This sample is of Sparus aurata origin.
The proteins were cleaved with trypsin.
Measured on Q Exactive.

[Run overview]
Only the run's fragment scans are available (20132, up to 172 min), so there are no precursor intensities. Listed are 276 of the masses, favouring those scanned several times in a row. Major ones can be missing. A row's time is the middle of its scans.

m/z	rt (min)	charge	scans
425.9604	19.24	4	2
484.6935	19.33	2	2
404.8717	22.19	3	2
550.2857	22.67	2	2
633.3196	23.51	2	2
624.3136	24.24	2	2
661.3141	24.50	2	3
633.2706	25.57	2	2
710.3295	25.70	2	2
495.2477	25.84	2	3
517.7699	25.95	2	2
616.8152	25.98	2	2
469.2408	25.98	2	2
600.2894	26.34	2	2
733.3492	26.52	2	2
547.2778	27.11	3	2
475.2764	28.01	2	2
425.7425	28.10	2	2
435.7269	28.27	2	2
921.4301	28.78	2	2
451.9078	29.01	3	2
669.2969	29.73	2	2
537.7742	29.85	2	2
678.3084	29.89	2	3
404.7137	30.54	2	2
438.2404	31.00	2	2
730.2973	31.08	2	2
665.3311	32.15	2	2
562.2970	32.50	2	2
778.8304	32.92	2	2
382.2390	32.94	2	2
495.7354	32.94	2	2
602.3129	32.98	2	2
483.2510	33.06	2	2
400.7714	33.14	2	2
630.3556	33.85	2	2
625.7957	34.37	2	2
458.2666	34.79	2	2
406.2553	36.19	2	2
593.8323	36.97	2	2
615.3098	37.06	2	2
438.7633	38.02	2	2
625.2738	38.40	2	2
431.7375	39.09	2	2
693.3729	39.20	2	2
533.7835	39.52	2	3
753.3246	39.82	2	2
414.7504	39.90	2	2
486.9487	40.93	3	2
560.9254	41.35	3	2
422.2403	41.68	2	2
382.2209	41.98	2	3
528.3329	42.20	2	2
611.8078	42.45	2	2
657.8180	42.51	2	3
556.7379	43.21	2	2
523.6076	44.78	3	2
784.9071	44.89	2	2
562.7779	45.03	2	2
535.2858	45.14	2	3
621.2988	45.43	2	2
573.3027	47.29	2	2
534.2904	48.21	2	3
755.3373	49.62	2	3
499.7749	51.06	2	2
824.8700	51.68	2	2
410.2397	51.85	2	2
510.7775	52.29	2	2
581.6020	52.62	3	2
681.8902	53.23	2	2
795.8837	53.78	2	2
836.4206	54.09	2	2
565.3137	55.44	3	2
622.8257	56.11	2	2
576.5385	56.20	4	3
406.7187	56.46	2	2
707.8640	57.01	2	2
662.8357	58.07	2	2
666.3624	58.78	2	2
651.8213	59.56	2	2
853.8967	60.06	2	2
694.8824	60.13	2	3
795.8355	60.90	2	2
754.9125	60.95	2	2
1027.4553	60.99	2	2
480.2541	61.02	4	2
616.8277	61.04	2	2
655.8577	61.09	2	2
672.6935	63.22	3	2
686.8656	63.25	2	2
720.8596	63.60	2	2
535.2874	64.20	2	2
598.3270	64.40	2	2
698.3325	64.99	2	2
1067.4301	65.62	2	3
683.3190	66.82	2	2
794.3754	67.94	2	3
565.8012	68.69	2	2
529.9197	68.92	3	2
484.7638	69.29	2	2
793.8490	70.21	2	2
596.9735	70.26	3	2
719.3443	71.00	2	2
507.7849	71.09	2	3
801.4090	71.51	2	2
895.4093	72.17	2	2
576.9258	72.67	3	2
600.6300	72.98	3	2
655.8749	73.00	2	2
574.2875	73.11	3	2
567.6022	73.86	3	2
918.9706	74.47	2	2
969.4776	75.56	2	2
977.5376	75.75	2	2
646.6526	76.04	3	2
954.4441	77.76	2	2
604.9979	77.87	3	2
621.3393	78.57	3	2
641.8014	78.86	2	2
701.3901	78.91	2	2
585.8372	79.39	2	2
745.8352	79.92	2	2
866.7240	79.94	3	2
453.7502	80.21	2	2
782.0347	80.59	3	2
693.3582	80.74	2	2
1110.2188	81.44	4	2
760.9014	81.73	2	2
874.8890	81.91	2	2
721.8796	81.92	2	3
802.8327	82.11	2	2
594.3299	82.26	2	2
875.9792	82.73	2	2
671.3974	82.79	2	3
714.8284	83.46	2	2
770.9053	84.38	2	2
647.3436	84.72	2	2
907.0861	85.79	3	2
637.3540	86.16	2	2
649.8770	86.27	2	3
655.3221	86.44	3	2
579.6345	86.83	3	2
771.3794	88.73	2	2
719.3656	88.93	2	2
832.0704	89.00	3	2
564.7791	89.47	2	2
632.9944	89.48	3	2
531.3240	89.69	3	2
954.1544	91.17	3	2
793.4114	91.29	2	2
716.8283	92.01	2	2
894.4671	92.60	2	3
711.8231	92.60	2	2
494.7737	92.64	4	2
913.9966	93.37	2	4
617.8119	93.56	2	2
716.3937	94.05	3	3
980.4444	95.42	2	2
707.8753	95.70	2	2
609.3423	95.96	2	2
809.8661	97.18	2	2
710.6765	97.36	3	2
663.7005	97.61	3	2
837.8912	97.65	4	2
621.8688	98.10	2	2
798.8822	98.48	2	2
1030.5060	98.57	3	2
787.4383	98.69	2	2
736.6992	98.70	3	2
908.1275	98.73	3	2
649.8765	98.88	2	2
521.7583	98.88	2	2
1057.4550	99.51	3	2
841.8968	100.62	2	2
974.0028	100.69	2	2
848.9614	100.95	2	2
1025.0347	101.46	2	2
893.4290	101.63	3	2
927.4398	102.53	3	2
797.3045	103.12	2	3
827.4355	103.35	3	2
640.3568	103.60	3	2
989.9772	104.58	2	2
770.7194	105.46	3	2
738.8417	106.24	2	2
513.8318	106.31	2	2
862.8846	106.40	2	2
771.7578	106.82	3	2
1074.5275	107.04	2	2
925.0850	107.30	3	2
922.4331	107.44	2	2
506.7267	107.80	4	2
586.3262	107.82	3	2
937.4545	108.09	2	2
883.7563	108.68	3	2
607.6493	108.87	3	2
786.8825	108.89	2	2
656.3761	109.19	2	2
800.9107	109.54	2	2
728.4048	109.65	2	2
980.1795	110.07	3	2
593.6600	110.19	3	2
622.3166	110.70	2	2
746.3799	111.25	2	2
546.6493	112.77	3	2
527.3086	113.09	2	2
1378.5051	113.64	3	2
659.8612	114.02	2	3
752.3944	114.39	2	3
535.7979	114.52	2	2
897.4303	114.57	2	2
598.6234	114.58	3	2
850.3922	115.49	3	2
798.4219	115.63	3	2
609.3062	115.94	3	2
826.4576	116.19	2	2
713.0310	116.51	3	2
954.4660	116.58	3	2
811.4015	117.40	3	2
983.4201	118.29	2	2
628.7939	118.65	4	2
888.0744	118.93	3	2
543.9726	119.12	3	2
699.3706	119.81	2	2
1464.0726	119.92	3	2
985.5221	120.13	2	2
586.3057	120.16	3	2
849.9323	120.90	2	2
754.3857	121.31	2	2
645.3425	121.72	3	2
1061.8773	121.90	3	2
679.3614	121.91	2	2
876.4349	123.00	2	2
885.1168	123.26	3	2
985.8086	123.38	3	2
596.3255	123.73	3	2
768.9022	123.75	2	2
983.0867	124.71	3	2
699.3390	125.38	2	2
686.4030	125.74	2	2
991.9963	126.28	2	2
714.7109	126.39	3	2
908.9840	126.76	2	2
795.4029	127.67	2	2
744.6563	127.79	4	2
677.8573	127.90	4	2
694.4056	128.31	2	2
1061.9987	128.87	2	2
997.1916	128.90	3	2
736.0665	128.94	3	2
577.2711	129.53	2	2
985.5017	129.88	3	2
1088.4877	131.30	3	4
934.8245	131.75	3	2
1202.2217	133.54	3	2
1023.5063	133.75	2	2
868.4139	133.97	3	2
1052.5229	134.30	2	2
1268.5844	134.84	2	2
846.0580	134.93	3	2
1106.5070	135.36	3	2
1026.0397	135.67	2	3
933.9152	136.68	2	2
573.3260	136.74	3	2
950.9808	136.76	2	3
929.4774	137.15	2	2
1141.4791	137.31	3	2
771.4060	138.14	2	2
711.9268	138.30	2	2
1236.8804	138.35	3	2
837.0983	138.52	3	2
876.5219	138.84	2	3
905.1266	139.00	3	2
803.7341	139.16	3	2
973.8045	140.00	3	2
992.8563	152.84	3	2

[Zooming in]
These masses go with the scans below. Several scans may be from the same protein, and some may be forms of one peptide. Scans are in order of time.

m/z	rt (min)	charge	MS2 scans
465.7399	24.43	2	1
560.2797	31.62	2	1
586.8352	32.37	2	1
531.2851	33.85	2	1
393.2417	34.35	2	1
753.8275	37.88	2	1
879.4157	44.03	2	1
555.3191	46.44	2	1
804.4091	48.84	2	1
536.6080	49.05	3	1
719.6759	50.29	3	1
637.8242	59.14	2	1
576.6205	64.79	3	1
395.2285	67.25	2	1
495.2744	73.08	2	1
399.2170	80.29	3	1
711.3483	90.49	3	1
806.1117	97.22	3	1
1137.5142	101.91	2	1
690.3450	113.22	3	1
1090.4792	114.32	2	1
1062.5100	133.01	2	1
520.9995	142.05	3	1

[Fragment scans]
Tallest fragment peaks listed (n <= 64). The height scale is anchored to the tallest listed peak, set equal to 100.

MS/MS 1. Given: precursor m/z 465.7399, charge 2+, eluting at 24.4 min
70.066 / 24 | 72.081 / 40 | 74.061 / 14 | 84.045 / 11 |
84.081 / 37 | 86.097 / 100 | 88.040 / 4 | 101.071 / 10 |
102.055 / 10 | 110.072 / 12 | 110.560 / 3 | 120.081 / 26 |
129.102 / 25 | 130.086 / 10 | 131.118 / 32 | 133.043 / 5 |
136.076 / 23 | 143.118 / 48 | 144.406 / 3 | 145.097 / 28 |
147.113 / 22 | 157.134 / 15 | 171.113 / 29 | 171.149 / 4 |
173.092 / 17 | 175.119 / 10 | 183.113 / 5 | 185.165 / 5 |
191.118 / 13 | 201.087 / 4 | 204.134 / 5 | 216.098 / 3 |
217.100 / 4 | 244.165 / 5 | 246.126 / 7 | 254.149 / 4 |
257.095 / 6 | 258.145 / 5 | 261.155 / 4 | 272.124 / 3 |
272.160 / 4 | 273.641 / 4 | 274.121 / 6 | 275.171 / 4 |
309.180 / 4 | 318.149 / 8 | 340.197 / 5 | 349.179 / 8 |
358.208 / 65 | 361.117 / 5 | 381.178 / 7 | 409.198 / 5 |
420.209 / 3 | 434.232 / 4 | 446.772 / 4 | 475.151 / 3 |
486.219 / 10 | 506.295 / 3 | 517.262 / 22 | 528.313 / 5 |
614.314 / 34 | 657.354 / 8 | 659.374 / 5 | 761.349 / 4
Candidates: {"LC(cam)EAVPGGK": "99%"}
Assigned peaks:
imm(P) 70.066
imm(V) 72.081
imm(E-H2O) 84.045
imm(K-NH3) 84.081
imm(L/I) 86.097
imm(E) 102.055
y1-H2O 129.102
y1-NH3 130.086
imm(C(cam)) 133.043
y1 147.113
y2 204.134
a2 246.126
int VPG 254.149
y3 261.155
b2 274.121
y4-H2O 340.197
y4 358.208
int C(cam)EA 361.117
y8++ 409.198
y6 528.313
y7 657.354
Likely co-fragmented peptide: GIM(ox)PPGSEK, 2+, precursor 466.23. Ions: b2 171.113, b3 318.149, y4 420.209, y5 517.262, y6 614.314, y7 761.349

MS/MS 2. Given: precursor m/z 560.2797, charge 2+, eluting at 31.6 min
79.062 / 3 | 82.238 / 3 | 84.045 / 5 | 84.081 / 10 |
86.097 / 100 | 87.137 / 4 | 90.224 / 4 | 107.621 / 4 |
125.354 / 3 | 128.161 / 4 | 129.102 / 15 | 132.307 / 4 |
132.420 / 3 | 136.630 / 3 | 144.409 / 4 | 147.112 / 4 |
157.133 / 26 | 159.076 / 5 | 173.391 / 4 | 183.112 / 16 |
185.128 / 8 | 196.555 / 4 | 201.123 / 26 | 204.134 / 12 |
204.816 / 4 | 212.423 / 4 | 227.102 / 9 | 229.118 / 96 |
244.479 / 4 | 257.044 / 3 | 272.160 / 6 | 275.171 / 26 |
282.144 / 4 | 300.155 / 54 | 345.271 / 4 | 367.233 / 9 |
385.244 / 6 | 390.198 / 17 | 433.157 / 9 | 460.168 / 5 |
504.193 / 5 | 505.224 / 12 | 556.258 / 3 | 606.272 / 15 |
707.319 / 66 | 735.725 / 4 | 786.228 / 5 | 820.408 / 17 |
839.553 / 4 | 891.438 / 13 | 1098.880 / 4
Candidates: {"LDAITTDDAGK": "99%"}
Assigned peaks:
imm(K-NH3) 84.081
imm(L/I) 86.097
y1-H2O 129.102
y1 147.112
int AI-CO 157.133
int AI 185.128
a2 201.123
y2 204.134
b2 229.118
a3 272.160
y3 275.171
b3-H2O 282.144
b3 300.155
y4 390.198
int TTDD 433.157
y5 505.224
y6 606.272
y7 707.319
y8 820.408
y9 891.438

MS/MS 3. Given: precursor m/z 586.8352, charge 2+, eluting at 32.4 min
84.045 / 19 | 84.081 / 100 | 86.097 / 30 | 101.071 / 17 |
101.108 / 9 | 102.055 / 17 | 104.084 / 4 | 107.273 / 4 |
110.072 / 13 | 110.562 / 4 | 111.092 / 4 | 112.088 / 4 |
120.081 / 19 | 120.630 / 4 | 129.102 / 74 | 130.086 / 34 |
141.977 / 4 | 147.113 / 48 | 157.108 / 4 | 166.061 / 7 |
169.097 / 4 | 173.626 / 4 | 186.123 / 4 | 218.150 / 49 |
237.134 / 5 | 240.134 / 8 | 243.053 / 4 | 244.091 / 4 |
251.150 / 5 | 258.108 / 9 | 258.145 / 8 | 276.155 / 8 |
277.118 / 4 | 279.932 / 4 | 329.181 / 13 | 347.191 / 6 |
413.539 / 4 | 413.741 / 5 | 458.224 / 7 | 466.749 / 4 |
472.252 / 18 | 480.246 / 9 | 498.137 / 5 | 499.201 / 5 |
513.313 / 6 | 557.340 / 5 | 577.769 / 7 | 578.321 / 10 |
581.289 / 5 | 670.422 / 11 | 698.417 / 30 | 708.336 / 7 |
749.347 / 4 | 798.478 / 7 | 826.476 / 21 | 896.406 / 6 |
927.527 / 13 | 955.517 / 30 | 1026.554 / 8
Candidates: {"RVSELLQEAK": "99%"}
Assigned peaks:
imm(E-H2O) 84.045
imm(K-NH3) 84.081
imm(L/I) 86.097
imm(Q) 101.071
imm(K) 101.108
imm(E) 102.055
imm(R-NH3) 112.088
y1-H2O 129.102
y1-NH3 130.086
y1 147.113
y2 218.150
y3-H2O 329.181
y3 347.191
b7++ 413.741
y4-NH3 458.224
b4 472.252
p-NH3++ 578.321
a6 670.422
b6 698.417
a7 798.478
b7 826.476
a8 927.527
b8 955.517
b9 1026.554

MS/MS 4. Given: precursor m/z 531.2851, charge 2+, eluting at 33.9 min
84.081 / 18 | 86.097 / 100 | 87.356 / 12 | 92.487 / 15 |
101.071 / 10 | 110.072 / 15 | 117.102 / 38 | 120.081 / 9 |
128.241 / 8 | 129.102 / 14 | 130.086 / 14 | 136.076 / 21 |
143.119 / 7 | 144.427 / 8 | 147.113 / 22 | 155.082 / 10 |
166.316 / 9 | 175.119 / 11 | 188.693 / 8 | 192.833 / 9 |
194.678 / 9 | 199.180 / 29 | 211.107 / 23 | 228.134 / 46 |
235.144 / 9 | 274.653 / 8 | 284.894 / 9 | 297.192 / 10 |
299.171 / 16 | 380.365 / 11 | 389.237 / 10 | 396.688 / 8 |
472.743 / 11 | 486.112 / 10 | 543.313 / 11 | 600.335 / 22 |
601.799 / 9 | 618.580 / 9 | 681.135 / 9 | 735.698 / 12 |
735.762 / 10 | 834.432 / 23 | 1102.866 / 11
Candidates: {"VQAYGPGLEK": "99%"}
Assigned peaks:
imm(K-NH3) 84.081
imm(L/I) 86.097
imm(Q) 101.071
y1-H2O 129.102
y1-NH3 130.086
imm(Y) 136.076
y1 147.113
int GP 155.082
b2-NH3 211.107
b2 228.134
b3 299.171
y3 389.237
y9-H2O++ 472.743
y5 543.313
y6 600.335
y8 834.432

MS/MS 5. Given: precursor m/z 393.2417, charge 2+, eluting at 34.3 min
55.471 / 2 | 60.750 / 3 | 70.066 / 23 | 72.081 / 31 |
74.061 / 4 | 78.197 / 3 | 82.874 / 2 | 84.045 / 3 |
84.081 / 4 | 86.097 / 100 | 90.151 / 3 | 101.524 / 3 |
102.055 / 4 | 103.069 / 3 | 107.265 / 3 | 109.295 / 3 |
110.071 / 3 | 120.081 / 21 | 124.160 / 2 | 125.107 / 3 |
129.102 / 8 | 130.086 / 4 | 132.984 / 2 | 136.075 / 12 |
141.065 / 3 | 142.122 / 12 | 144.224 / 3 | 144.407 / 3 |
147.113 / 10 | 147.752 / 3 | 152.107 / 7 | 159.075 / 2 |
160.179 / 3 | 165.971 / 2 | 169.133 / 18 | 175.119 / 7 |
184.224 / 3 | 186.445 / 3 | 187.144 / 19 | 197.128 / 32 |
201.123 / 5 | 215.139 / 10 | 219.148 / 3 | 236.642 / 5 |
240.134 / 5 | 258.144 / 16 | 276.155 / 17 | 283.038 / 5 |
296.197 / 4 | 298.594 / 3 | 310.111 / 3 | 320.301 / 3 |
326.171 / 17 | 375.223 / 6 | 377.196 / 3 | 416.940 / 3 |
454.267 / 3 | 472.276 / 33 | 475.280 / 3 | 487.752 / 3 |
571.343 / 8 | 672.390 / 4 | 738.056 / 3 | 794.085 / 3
Candidates: {"LTVPVEK": "99%"}
Assigned peaks:
imm(P) 70.066
imm(V) 72.081
imm(T) 74.061
imm(E-H2O) 84.045
imm(K-NH3) 84.081
imm(L/I) 86.097
imm(E) 102.055
y1-H2O 129.102
y1-NH3 130.086
y1 147.113
a2 187.144
b2-H2O 197.128
int TV 201.123
b2 215.139
y4++ 236.642
y2-H2O 258.144
y2 276.155
b3-H2O 296.197
int PVE 326.171
y3 375.223
y4-H2O 454.267
y4 472.276
y5 571.343
y6 672.390

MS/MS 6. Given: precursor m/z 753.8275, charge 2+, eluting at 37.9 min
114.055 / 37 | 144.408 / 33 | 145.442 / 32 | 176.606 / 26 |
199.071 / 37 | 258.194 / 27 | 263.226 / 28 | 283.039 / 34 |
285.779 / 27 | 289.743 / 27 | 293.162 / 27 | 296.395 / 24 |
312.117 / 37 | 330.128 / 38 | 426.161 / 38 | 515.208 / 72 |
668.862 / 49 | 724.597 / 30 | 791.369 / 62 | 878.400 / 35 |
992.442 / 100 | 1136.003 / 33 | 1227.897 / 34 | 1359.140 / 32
Candidates: {"(ac)-ADTNAGGSGANC(cam)LEK": "90%"}
Assigned peaks:
b1 114.055
b3-H2O 312.117
b3 330.128
b4-H2O 426.161
b5 515.208
y7 791.369
y8 878.400
y10 992.442

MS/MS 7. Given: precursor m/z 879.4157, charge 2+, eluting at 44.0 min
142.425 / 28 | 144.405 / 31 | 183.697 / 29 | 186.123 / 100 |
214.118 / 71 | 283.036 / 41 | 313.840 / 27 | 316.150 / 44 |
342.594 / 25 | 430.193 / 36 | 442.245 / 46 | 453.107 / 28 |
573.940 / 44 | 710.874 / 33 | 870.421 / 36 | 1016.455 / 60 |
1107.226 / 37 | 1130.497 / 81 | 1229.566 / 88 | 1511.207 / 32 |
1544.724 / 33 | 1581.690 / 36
Candidates: {"NVTDVVNTC(cam)HDAGISR": "90%"}
Assigned peaks:
a2 186.123
b2 214.118
int VTD 316.150
b4 430.193
y9 1016.455
y10 1130.497
y11 1229.566

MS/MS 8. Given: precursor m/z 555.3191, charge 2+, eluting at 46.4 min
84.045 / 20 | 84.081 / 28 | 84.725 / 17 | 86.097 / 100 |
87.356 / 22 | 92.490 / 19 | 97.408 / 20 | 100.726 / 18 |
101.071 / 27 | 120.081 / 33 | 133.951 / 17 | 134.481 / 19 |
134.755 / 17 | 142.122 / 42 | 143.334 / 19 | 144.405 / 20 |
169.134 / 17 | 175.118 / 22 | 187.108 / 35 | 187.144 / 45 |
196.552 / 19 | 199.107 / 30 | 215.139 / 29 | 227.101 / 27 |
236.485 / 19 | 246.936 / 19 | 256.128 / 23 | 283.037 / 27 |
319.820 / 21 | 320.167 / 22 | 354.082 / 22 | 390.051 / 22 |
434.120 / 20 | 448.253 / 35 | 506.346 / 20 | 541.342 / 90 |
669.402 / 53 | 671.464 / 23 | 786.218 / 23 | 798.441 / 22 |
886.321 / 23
Candidates: {"LTPEQPVGLR": "99%"}
Assigned peaks:
imm(E-H2O) 84.045
imm(L/I) 86.097
imm(Q) 101.071
y1 175.118
a2 187.144
b2 215.139
y8++ 448.253
y5 541.342
y6 669.402
y7 798.441

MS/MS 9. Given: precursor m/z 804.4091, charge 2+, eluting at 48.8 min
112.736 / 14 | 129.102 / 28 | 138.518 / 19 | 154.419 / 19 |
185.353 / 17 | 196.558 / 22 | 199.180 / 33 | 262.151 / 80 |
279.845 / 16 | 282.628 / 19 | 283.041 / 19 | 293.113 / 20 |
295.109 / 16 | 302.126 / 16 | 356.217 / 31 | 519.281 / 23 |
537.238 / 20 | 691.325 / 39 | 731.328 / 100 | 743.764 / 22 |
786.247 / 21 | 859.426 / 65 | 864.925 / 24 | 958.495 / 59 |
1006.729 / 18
Candidates: {"IIEYMVKPQEDSR": "99%"}
Assigned peaks:
a2 199.180
y2 262.151
int EY 293.113
int YM 295.109
b3 356.217
b4 519.281
int IEYM 537.238
y11++ 691.325
y6 731.328
y7 859.426
y8 958.495

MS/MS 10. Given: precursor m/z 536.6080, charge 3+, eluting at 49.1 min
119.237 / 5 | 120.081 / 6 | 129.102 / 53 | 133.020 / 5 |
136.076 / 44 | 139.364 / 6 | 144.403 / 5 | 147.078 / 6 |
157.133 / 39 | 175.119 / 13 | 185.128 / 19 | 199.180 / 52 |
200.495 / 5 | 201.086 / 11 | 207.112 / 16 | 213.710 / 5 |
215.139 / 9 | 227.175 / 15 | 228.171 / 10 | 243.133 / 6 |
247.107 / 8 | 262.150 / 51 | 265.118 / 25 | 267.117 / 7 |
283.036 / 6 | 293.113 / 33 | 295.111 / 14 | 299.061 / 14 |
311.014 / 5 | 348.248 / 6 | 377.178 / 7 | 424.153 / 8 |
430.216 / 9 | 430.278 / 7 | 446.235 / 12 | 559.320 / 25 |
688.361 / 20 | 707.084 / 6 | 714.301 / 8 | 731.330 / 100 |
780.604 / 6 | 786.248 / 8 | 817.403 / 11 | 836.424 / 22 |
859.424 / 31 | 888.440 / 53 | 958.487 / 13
The same neutral mass as scan 9, in a different charge state and at about the same time. Recurring here: that scan's y2, y6, y7 and y8.
Candidates: {"IIEYMVKPQEDSR": "99%"}
Assigned peaks:
imm(Y) 136.076
y1 175.119
a2 199.180
int IE-CO 215.139
b2 227.175
int VK 228.171
int IE 243.133
y2 262.150
int EY-CO 265.118
int YM-CO 267.117
int EY 293.113
int YM 295.111
y3 377.178
int EYM 424.153
y7++ 430.216
y6-NH3 714.301
y6 731.330
y7 859.424
y8 958.487

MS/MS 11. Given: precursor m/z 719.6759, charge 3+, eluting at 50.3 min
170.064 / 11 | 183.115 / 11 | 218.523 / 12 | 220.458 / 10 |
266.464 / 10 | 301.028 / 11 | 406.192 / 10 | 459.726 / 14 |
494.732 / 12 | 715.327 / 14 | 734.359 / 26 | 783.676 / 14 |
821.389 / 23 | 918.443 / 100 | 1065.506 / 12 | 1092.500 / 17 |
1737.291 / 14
Candidates: {"IEHNNPTATNFPSSC(cam)VNVR": "60%"}
Assigned peaks:
y8++ 459.726
y6 734.359
y7 821.389
y8 918.443
y9 1065.506
b10 1092.500

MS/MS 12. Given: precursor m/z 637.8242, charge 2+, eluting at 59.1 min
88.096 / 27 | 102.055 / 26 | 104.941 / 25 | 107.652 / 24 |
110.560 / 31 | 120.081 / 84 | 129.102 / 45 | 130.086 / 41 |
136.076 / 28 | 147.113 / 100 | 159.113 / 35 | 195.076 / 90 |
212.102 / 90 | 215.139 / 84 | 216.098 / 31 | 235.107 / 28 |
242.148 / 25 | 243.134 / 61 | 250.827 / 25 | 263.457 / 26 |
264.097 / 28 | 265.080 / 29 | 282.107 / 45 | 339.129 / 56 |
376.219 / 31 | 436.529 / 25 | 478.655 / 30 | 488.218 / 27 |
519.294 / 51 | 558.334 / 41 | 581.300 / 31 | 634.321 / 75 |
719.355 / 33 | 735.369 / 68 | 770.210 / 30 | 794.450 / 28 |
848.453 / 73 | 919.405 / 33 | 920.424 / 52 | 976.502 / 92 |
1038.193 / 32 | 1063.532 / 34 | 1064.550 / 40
Candidates: {"NPSGALTDC(cam)LVK": "99%"}
Assigned peaks:
y1-H2O 129.102
y1-NH3 130.086
y1 147.113
b2-NH3 195.076
b2 212.102
int LT 215.139
int SGA 216.098
int GAL 242.148
b3-NH3 282.107
b4-NH3 339.129
int DC(cam)LV 488.218
y4 519.294
y5 634.321
y6 735.369
y7 848.453
y9 976.502

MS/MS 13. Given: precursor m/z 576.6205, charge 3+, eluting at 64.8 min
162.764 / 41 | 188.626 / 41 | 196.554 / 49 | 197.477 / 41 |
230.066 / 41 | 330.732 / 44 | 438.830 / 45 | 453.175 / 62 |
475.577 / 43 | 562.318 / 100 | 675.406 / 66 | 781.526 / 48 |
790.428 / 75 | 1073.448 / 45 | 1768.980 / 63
Candidates: {"AHDEEVSGLDLSSQIK": "90%"}
Assigned peaks:
b4 453.175
y5 562.318
y6 675.406
y7 790.428

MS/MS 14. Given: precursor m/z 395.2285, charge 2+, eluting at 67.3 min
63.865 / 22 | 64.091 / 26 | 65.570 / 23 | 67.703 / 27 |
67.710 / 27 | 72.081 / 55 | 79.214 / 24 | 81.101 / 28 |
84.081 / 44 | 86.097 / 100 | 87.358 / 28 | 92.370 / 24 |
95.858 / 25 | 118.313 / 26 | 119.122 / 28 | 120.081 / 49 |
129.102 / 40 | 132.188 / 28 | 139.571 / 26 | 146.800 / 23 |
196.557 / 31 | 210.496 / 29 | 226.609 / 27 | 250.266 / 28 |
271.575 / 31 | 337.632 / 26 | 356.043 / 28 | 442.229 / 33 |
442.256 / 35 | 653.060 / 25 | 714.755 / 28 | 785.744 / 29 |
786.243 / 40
Candidates: unassigned

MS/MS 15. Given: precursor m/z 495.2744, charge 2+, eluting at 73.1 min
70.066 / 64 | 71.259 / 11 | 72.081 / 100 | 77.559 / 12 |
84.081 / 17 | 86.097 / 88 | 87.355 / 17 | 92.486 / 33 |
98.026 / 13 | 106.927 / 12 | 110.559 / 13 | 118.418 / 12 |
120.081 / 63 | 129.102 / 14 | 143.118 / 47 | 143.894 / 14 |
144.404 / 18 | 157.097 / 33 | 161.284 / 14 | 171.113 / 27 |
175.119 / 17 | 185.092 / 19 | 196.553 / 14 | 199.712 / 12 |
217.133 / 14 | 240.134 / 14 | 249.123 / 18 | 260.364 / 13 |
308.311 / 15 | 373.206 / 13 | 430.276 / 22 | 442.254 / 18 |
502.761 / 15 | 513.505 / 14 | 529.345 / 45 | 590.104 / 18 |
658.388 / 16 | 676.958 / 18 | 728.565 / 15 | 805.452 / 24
Candidates: {"SPFEVVVGR": "99%"}
Assigned peaks:
imm(P) 70.066
imm(V) 72.081
imm(F) 120.081
a2 157.097
y1 175.119
b2 185.092
y4 430.276
y5 529.345
y6 658.388
y7 805.452

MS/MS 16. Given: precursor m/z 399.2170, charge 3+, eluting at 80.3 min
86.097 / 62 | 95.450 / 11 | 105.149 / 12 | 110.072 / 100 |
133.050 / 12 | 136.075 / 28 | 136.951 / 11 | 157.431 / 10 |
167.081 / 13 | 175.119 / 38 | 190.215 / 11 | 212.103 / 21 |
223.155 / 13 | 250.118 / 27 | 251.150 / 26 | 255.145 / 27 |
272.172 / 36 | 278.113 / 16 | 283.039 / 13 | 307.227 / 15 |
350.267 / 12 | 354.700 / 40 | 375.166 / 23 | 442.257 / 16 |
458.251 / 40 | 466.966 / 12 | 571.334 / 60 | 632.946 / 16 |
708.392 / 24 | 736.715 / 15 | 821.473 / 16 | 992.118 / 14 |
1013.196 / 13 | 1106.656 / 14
Candidates: {"PNYLHIWPR": "99%"}
Assigned peaks:
imm(L/I) 86.097
imm(H) 110.072
imm(Y) 136.075
y1 175.119
b2 212.103
int LH-CO 223.155
int NY-CO 250.118
int LH 251.150
y2-NH3 255.145
y2 272.172
int NY 278.113
y5++ 354.700
b3 375.166
y3 458.251
y4 571.334
y5 708.392
y6 821.473

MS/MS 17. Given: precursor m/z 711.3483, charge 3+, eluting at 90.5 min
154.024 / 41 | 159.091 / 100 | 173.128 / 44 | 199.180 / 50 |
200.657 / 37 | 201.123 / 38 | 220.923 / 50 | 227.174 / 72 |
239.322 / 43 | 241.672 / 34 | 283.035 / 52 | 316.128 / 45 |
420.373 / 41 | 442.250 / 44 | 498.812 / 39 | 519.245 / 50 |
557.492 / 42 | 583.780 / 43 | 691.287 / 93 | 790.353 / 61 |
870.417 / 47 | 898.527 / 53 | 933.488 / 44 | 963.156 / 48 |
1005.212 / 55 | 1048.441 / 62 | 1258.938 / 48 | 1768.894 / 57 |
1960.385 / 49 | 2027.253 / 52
Candidates: {"VLKPNFGAAWEEVGDENEK": "90%"}
Assigned peaks:
imm(W) 159.091
y4 519.245
y6 691.287
y7 790.353
b9 898.527
y9 1048.441

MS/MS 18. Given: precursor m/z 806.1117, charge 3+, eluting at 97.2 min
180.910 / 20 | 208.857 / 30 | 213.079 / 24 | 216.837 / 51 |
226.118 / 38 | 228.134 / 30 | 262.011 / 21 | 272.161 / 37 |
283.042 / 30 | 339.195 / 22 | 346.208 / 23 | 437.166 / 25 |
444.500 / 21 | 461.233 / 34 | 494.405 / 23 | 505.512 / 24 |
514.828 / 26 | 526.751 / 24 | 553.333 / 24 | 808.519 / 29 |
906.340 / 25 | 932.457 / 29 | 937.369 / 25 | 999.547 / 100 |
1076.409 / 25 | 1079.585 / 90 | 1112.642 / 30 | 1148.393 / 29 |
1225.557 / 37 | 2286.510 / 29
Candidates: {"VQQRPLLEDPQLPSGALIDQAK": "90%"}
Assigned peaks:
b2 228.134
y3 346.208
y4 461.233
y10 999.547
b9 1079.585
y11 1112.642

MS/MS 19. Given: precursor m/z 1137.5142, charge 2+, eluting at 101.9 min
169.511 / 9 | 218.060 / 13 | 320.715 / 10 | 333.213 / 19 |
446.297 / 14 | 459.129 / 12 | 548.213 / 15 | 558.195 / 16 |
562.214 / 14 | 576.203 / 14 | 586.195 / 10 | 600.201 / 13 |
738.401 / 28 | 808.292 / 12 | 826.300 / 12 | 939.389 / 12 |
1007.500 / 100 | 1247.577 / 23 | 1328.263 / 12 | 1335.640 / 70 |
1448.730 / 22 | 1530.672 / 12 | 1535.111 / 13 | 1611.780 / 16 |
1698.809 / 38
Candidates: {"DGSC(cam)GVSYIAQEPGDYEISVK": "90%"}
Assigned peaks:
int C(cam)G 218.060
y3 333.213
y4 446.297
b5-H2O 459.129
a6 548.213
b6-H2O 558.195
int PGDYE 562.214
b6 576.203
y6 738.401
b8-H2O 808.292
b8 826.300
b9 939.389
y9 1007.500
y11-NH3 1247.577
y12 1335.640
y13 1448.730
y14 1611.780
y15 1698.809

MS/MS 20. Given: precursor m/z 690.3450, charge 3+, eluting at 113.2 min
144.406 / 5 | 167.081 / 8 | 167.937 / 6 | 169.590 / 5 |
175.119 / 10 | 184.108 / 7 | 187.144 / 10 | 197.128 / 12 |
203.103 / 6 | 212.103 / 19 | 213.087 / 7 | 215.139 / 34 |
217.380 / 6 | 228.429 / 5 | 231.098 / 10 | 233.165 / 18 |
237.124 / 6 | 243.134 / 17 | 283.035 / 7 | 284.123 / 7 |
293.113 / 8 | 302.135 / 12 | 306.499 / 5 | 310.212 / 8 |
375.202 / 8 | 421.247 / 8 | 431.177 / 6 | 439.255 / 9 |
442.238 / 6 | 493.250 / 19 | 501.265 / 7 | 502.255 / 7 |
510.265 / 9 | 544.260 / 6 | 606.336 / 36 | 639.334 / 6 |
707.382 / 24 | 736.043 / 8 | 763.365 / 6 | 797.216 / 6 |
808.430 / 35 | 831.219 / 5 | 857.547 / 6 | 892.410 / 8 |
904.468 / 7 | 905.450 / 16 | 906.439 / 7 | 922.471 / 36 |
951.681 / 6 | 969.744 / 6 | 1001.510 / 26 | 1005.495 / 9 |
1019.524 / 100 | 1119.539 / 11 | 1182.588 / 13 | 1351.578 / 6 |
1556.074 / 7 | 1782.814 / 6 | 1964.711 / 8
Candidates: {"ELLTEAETYPNTTLNFGR": "99%"}
Assigned peaks:
y1 175.119
int PN-CO 184.108
int TT 203.103
int PN 212.103
int TE-H2O 213.087
a2 215.139
int TE 231.098
b2 243.134
int TEA-H2O 284.123
int TEA 302.135
int LNF 375.202
int TEAE 431.177
b4-H2O 439.255
y4 493.250
y9-H2O++ 501.265
y9++ 510.265
y5 606.336
b6-H2O 639.334
y6 707.382
y7 808.430
y8-H2O 904.468
y8-NH3 905.450
y8 922.471
y9-H2O 1001.510
y9 1019.524
y10 1182.588

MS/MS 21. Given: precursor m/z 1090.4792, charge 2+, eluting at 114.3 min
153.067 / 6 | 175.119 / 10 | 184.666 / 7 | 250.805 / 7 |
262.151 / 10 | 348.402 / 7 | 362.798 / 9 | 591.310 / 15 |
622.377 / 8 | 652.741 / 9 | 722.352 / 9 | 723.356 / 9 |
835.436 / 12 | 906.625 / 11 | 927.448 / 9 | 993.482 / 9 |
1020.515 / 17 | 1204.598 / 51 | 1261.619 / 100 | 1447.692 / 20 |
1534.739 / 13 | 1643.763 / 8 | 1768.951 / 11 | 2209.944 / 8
Candidates: {"EATNDDSWGPSGQLMSEISR": "99%"}
Assigned peaks:
y1 175.119
y2 262.151
y5 591.310
y6 722.352
y7 835.436
y9 1020.515
y11 1204.598
y12 1261.619
y13 1447.692
y14 1534.739

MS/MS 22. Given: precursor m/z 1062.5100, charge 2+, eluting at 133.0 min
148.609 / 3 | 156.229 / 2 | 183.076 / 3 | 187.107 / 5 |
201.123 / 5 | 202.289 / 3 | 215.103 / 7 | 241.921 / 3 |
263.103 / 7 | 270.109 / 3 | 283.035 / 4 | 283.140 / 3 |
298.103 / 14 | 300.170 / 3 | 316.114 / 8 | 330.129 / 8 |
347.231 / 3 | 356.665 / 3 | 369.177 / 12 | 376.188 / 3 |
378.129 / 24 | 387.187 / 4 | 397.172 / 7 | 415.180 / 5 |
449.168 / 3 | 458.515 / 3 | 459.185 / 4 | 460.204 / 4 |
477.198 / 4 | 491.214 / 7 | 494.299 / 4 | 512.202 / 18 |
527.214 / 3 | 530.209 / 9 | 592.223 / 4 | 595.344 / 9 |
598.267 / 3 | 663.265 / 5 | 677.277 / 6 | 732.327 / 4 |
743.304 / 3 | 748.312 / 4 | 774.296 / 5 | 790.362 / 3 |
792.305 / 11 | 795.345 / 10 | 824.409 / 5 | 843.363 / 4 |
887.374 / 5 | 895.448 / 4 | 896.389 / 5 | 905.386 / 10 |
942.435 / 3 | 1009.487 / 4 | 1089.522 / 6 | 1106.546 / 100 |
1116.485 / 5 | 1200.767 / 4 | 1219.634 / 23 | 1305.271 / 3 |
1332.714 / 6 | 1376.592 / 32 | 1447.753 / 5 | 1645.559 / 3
Candidates: {"EADVDFDIIPNANDTFTVK": "99%"}
Assigned peaks:
b2-H2O 183.076
int DV-CO 187.107
int TV 201.123
int DV 215.103
int DF 263.103
int PNA 283.140
b3-H2O 298.103
b3 316.114
int DVD 330.129
y3 347.231
int FDI 376.188
int DFD 378.129
a4 387.187
b4-H2O 397.172
b4 415.180
int DVDF 477.198
int DFDI 491.214
y4 494.299
b5-H2O 512.202
b5 530.209
y5 595.344
b6 677.277
b7-H2O 774.296
b7 792.305
y7 824.409
b8-H2O 887.374
y8 895.448
b8 905.386
y9 1009.487
y10-NH3 1089.522
y10 1106.546
y11 1219.634
y12 1332.714
y13 1447.753

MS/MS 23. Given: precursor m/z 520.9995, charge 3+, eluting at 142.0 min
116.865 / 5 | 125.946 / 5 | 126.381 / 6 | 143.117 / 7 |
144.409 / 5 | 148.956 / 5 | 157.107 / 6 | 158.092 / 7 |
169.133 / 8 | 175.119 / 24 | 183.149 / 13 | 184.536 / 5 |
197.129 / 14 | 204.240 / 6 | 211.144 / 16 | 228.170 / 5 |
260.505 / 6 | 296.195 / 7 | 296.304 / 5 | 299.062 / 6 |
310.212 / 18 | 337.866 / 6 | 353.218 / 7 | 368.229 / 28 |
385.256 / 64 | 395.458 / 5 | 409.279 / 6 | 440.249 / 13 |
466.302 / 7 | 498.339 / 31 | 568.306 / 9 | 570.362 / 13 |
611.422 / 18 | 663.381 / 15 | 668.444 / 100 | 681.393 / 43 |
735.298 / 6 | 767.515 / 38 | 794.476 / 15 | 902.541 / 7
Candidates: {"LPVVGSQIVGLIPLR": "99%"}
Assigned peaks:
y1-H2O 157.107
y1-NH3 158.092
int PV-CO 169.133
y1 175.119
a2 183.149
int PV 197.129
b2 211.144
int PVV 296.195
b3 310.212
int PVVG 353.218
y3-NH3 368.229
y3 385.256
b4 409.279
int PVVGS 440.249
b5 466.302
y4 498.339
int PVVGSQ 568.306
y5 611.422
b7-H2O 663.381
y6 668.444
b7 681.393
y7 767.515
b8 794.476

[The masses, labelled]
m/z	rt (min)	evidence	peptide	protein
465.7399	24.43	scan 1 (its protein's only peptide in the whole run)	LC(cam)EAVPGGK	shc2 (rests on one peptide)
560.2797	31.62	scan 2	LDAITTDDAGK	hpxb
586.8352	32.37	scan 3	RVSELLQEAK	FTCD
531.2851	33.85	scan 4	VQAYGPGLEK	FLNB
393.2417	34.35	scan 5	LTVPVEK	KMO
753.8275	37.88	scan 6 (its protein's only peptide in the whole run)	(ac)-ADTNAGGSGANC(cam)LEK	PLP2 (rests on one peptide)
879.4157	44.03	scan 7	NVTDVVNTC(cam)HDAGISR	RTCB
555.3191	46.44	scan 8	LTPEQPVGLR	QARS1
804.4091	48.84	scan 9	IIEYMVKPQEDSR	FTCD
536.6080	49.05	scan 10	IIEYMVKPQEDSR	FTCD
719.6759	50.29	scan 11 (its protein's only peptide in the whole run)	IEHNNPTATNFPSSC(cam)VNVR (uncertain)	trypsin (A0A671UD16), if the peptide is right (rests on one peptide)
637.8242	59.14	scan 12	NPSGALTDC(cam)LVK	FLNB
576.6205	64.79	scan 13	AHDEEVSGLDLSSQIK	PWP1
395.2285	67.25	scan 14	unassigned	-
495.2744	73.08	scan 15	SPFEVVVGR	FLNB
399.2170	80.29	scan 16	PNYLHIWPR	KMO
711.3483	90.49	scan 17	VLKPNFGAAWEEVGDENEK	COPG2
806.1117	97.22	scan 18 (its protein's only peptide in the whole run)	VQQRPLLEDPQLPSGALIDQAK	Uncharacterized protein (A0A671W979) (rests on one peptide)
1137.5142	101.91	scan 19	DGSC(cam)GVSYIAQEPGDYEISVK	FLNB
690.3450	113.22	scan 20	ELLTEAETYPNTTLNFGR	KMO
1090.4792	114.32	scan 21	EATNDDSWGPSGQLMSEISR	clint1a
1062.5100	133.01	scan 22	EADVDFDIIPNANDTFTVK	FLNB
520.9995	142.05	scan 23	LPVVGSQIVGLIPLR	FTCD

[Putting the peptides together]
- Scans 3, 9, 10 and 23: 3 peptides of Formimidoyltransferase-cyclodeaminase (FTCD, A0A671YZ77). These scans cover residues 262-276, 321-333 and 516-525 of its 539 residues.
- Scans 4, 12, 15, 19 and 22: 5 peptides of Filamin B (FLNB, A0A671XU40). These scans cover residues 535-543, 646-655, 790-808, 1269-1280 and 2246-2266 of its 2605 residues.
- Scans 5, 16 and 20: 3 peptides of Kynurenine 3-monooxygenase (KMO, A0A671TRG2). These scans cover residues 120-137, 213-221 and 454-460 of its 471 residues.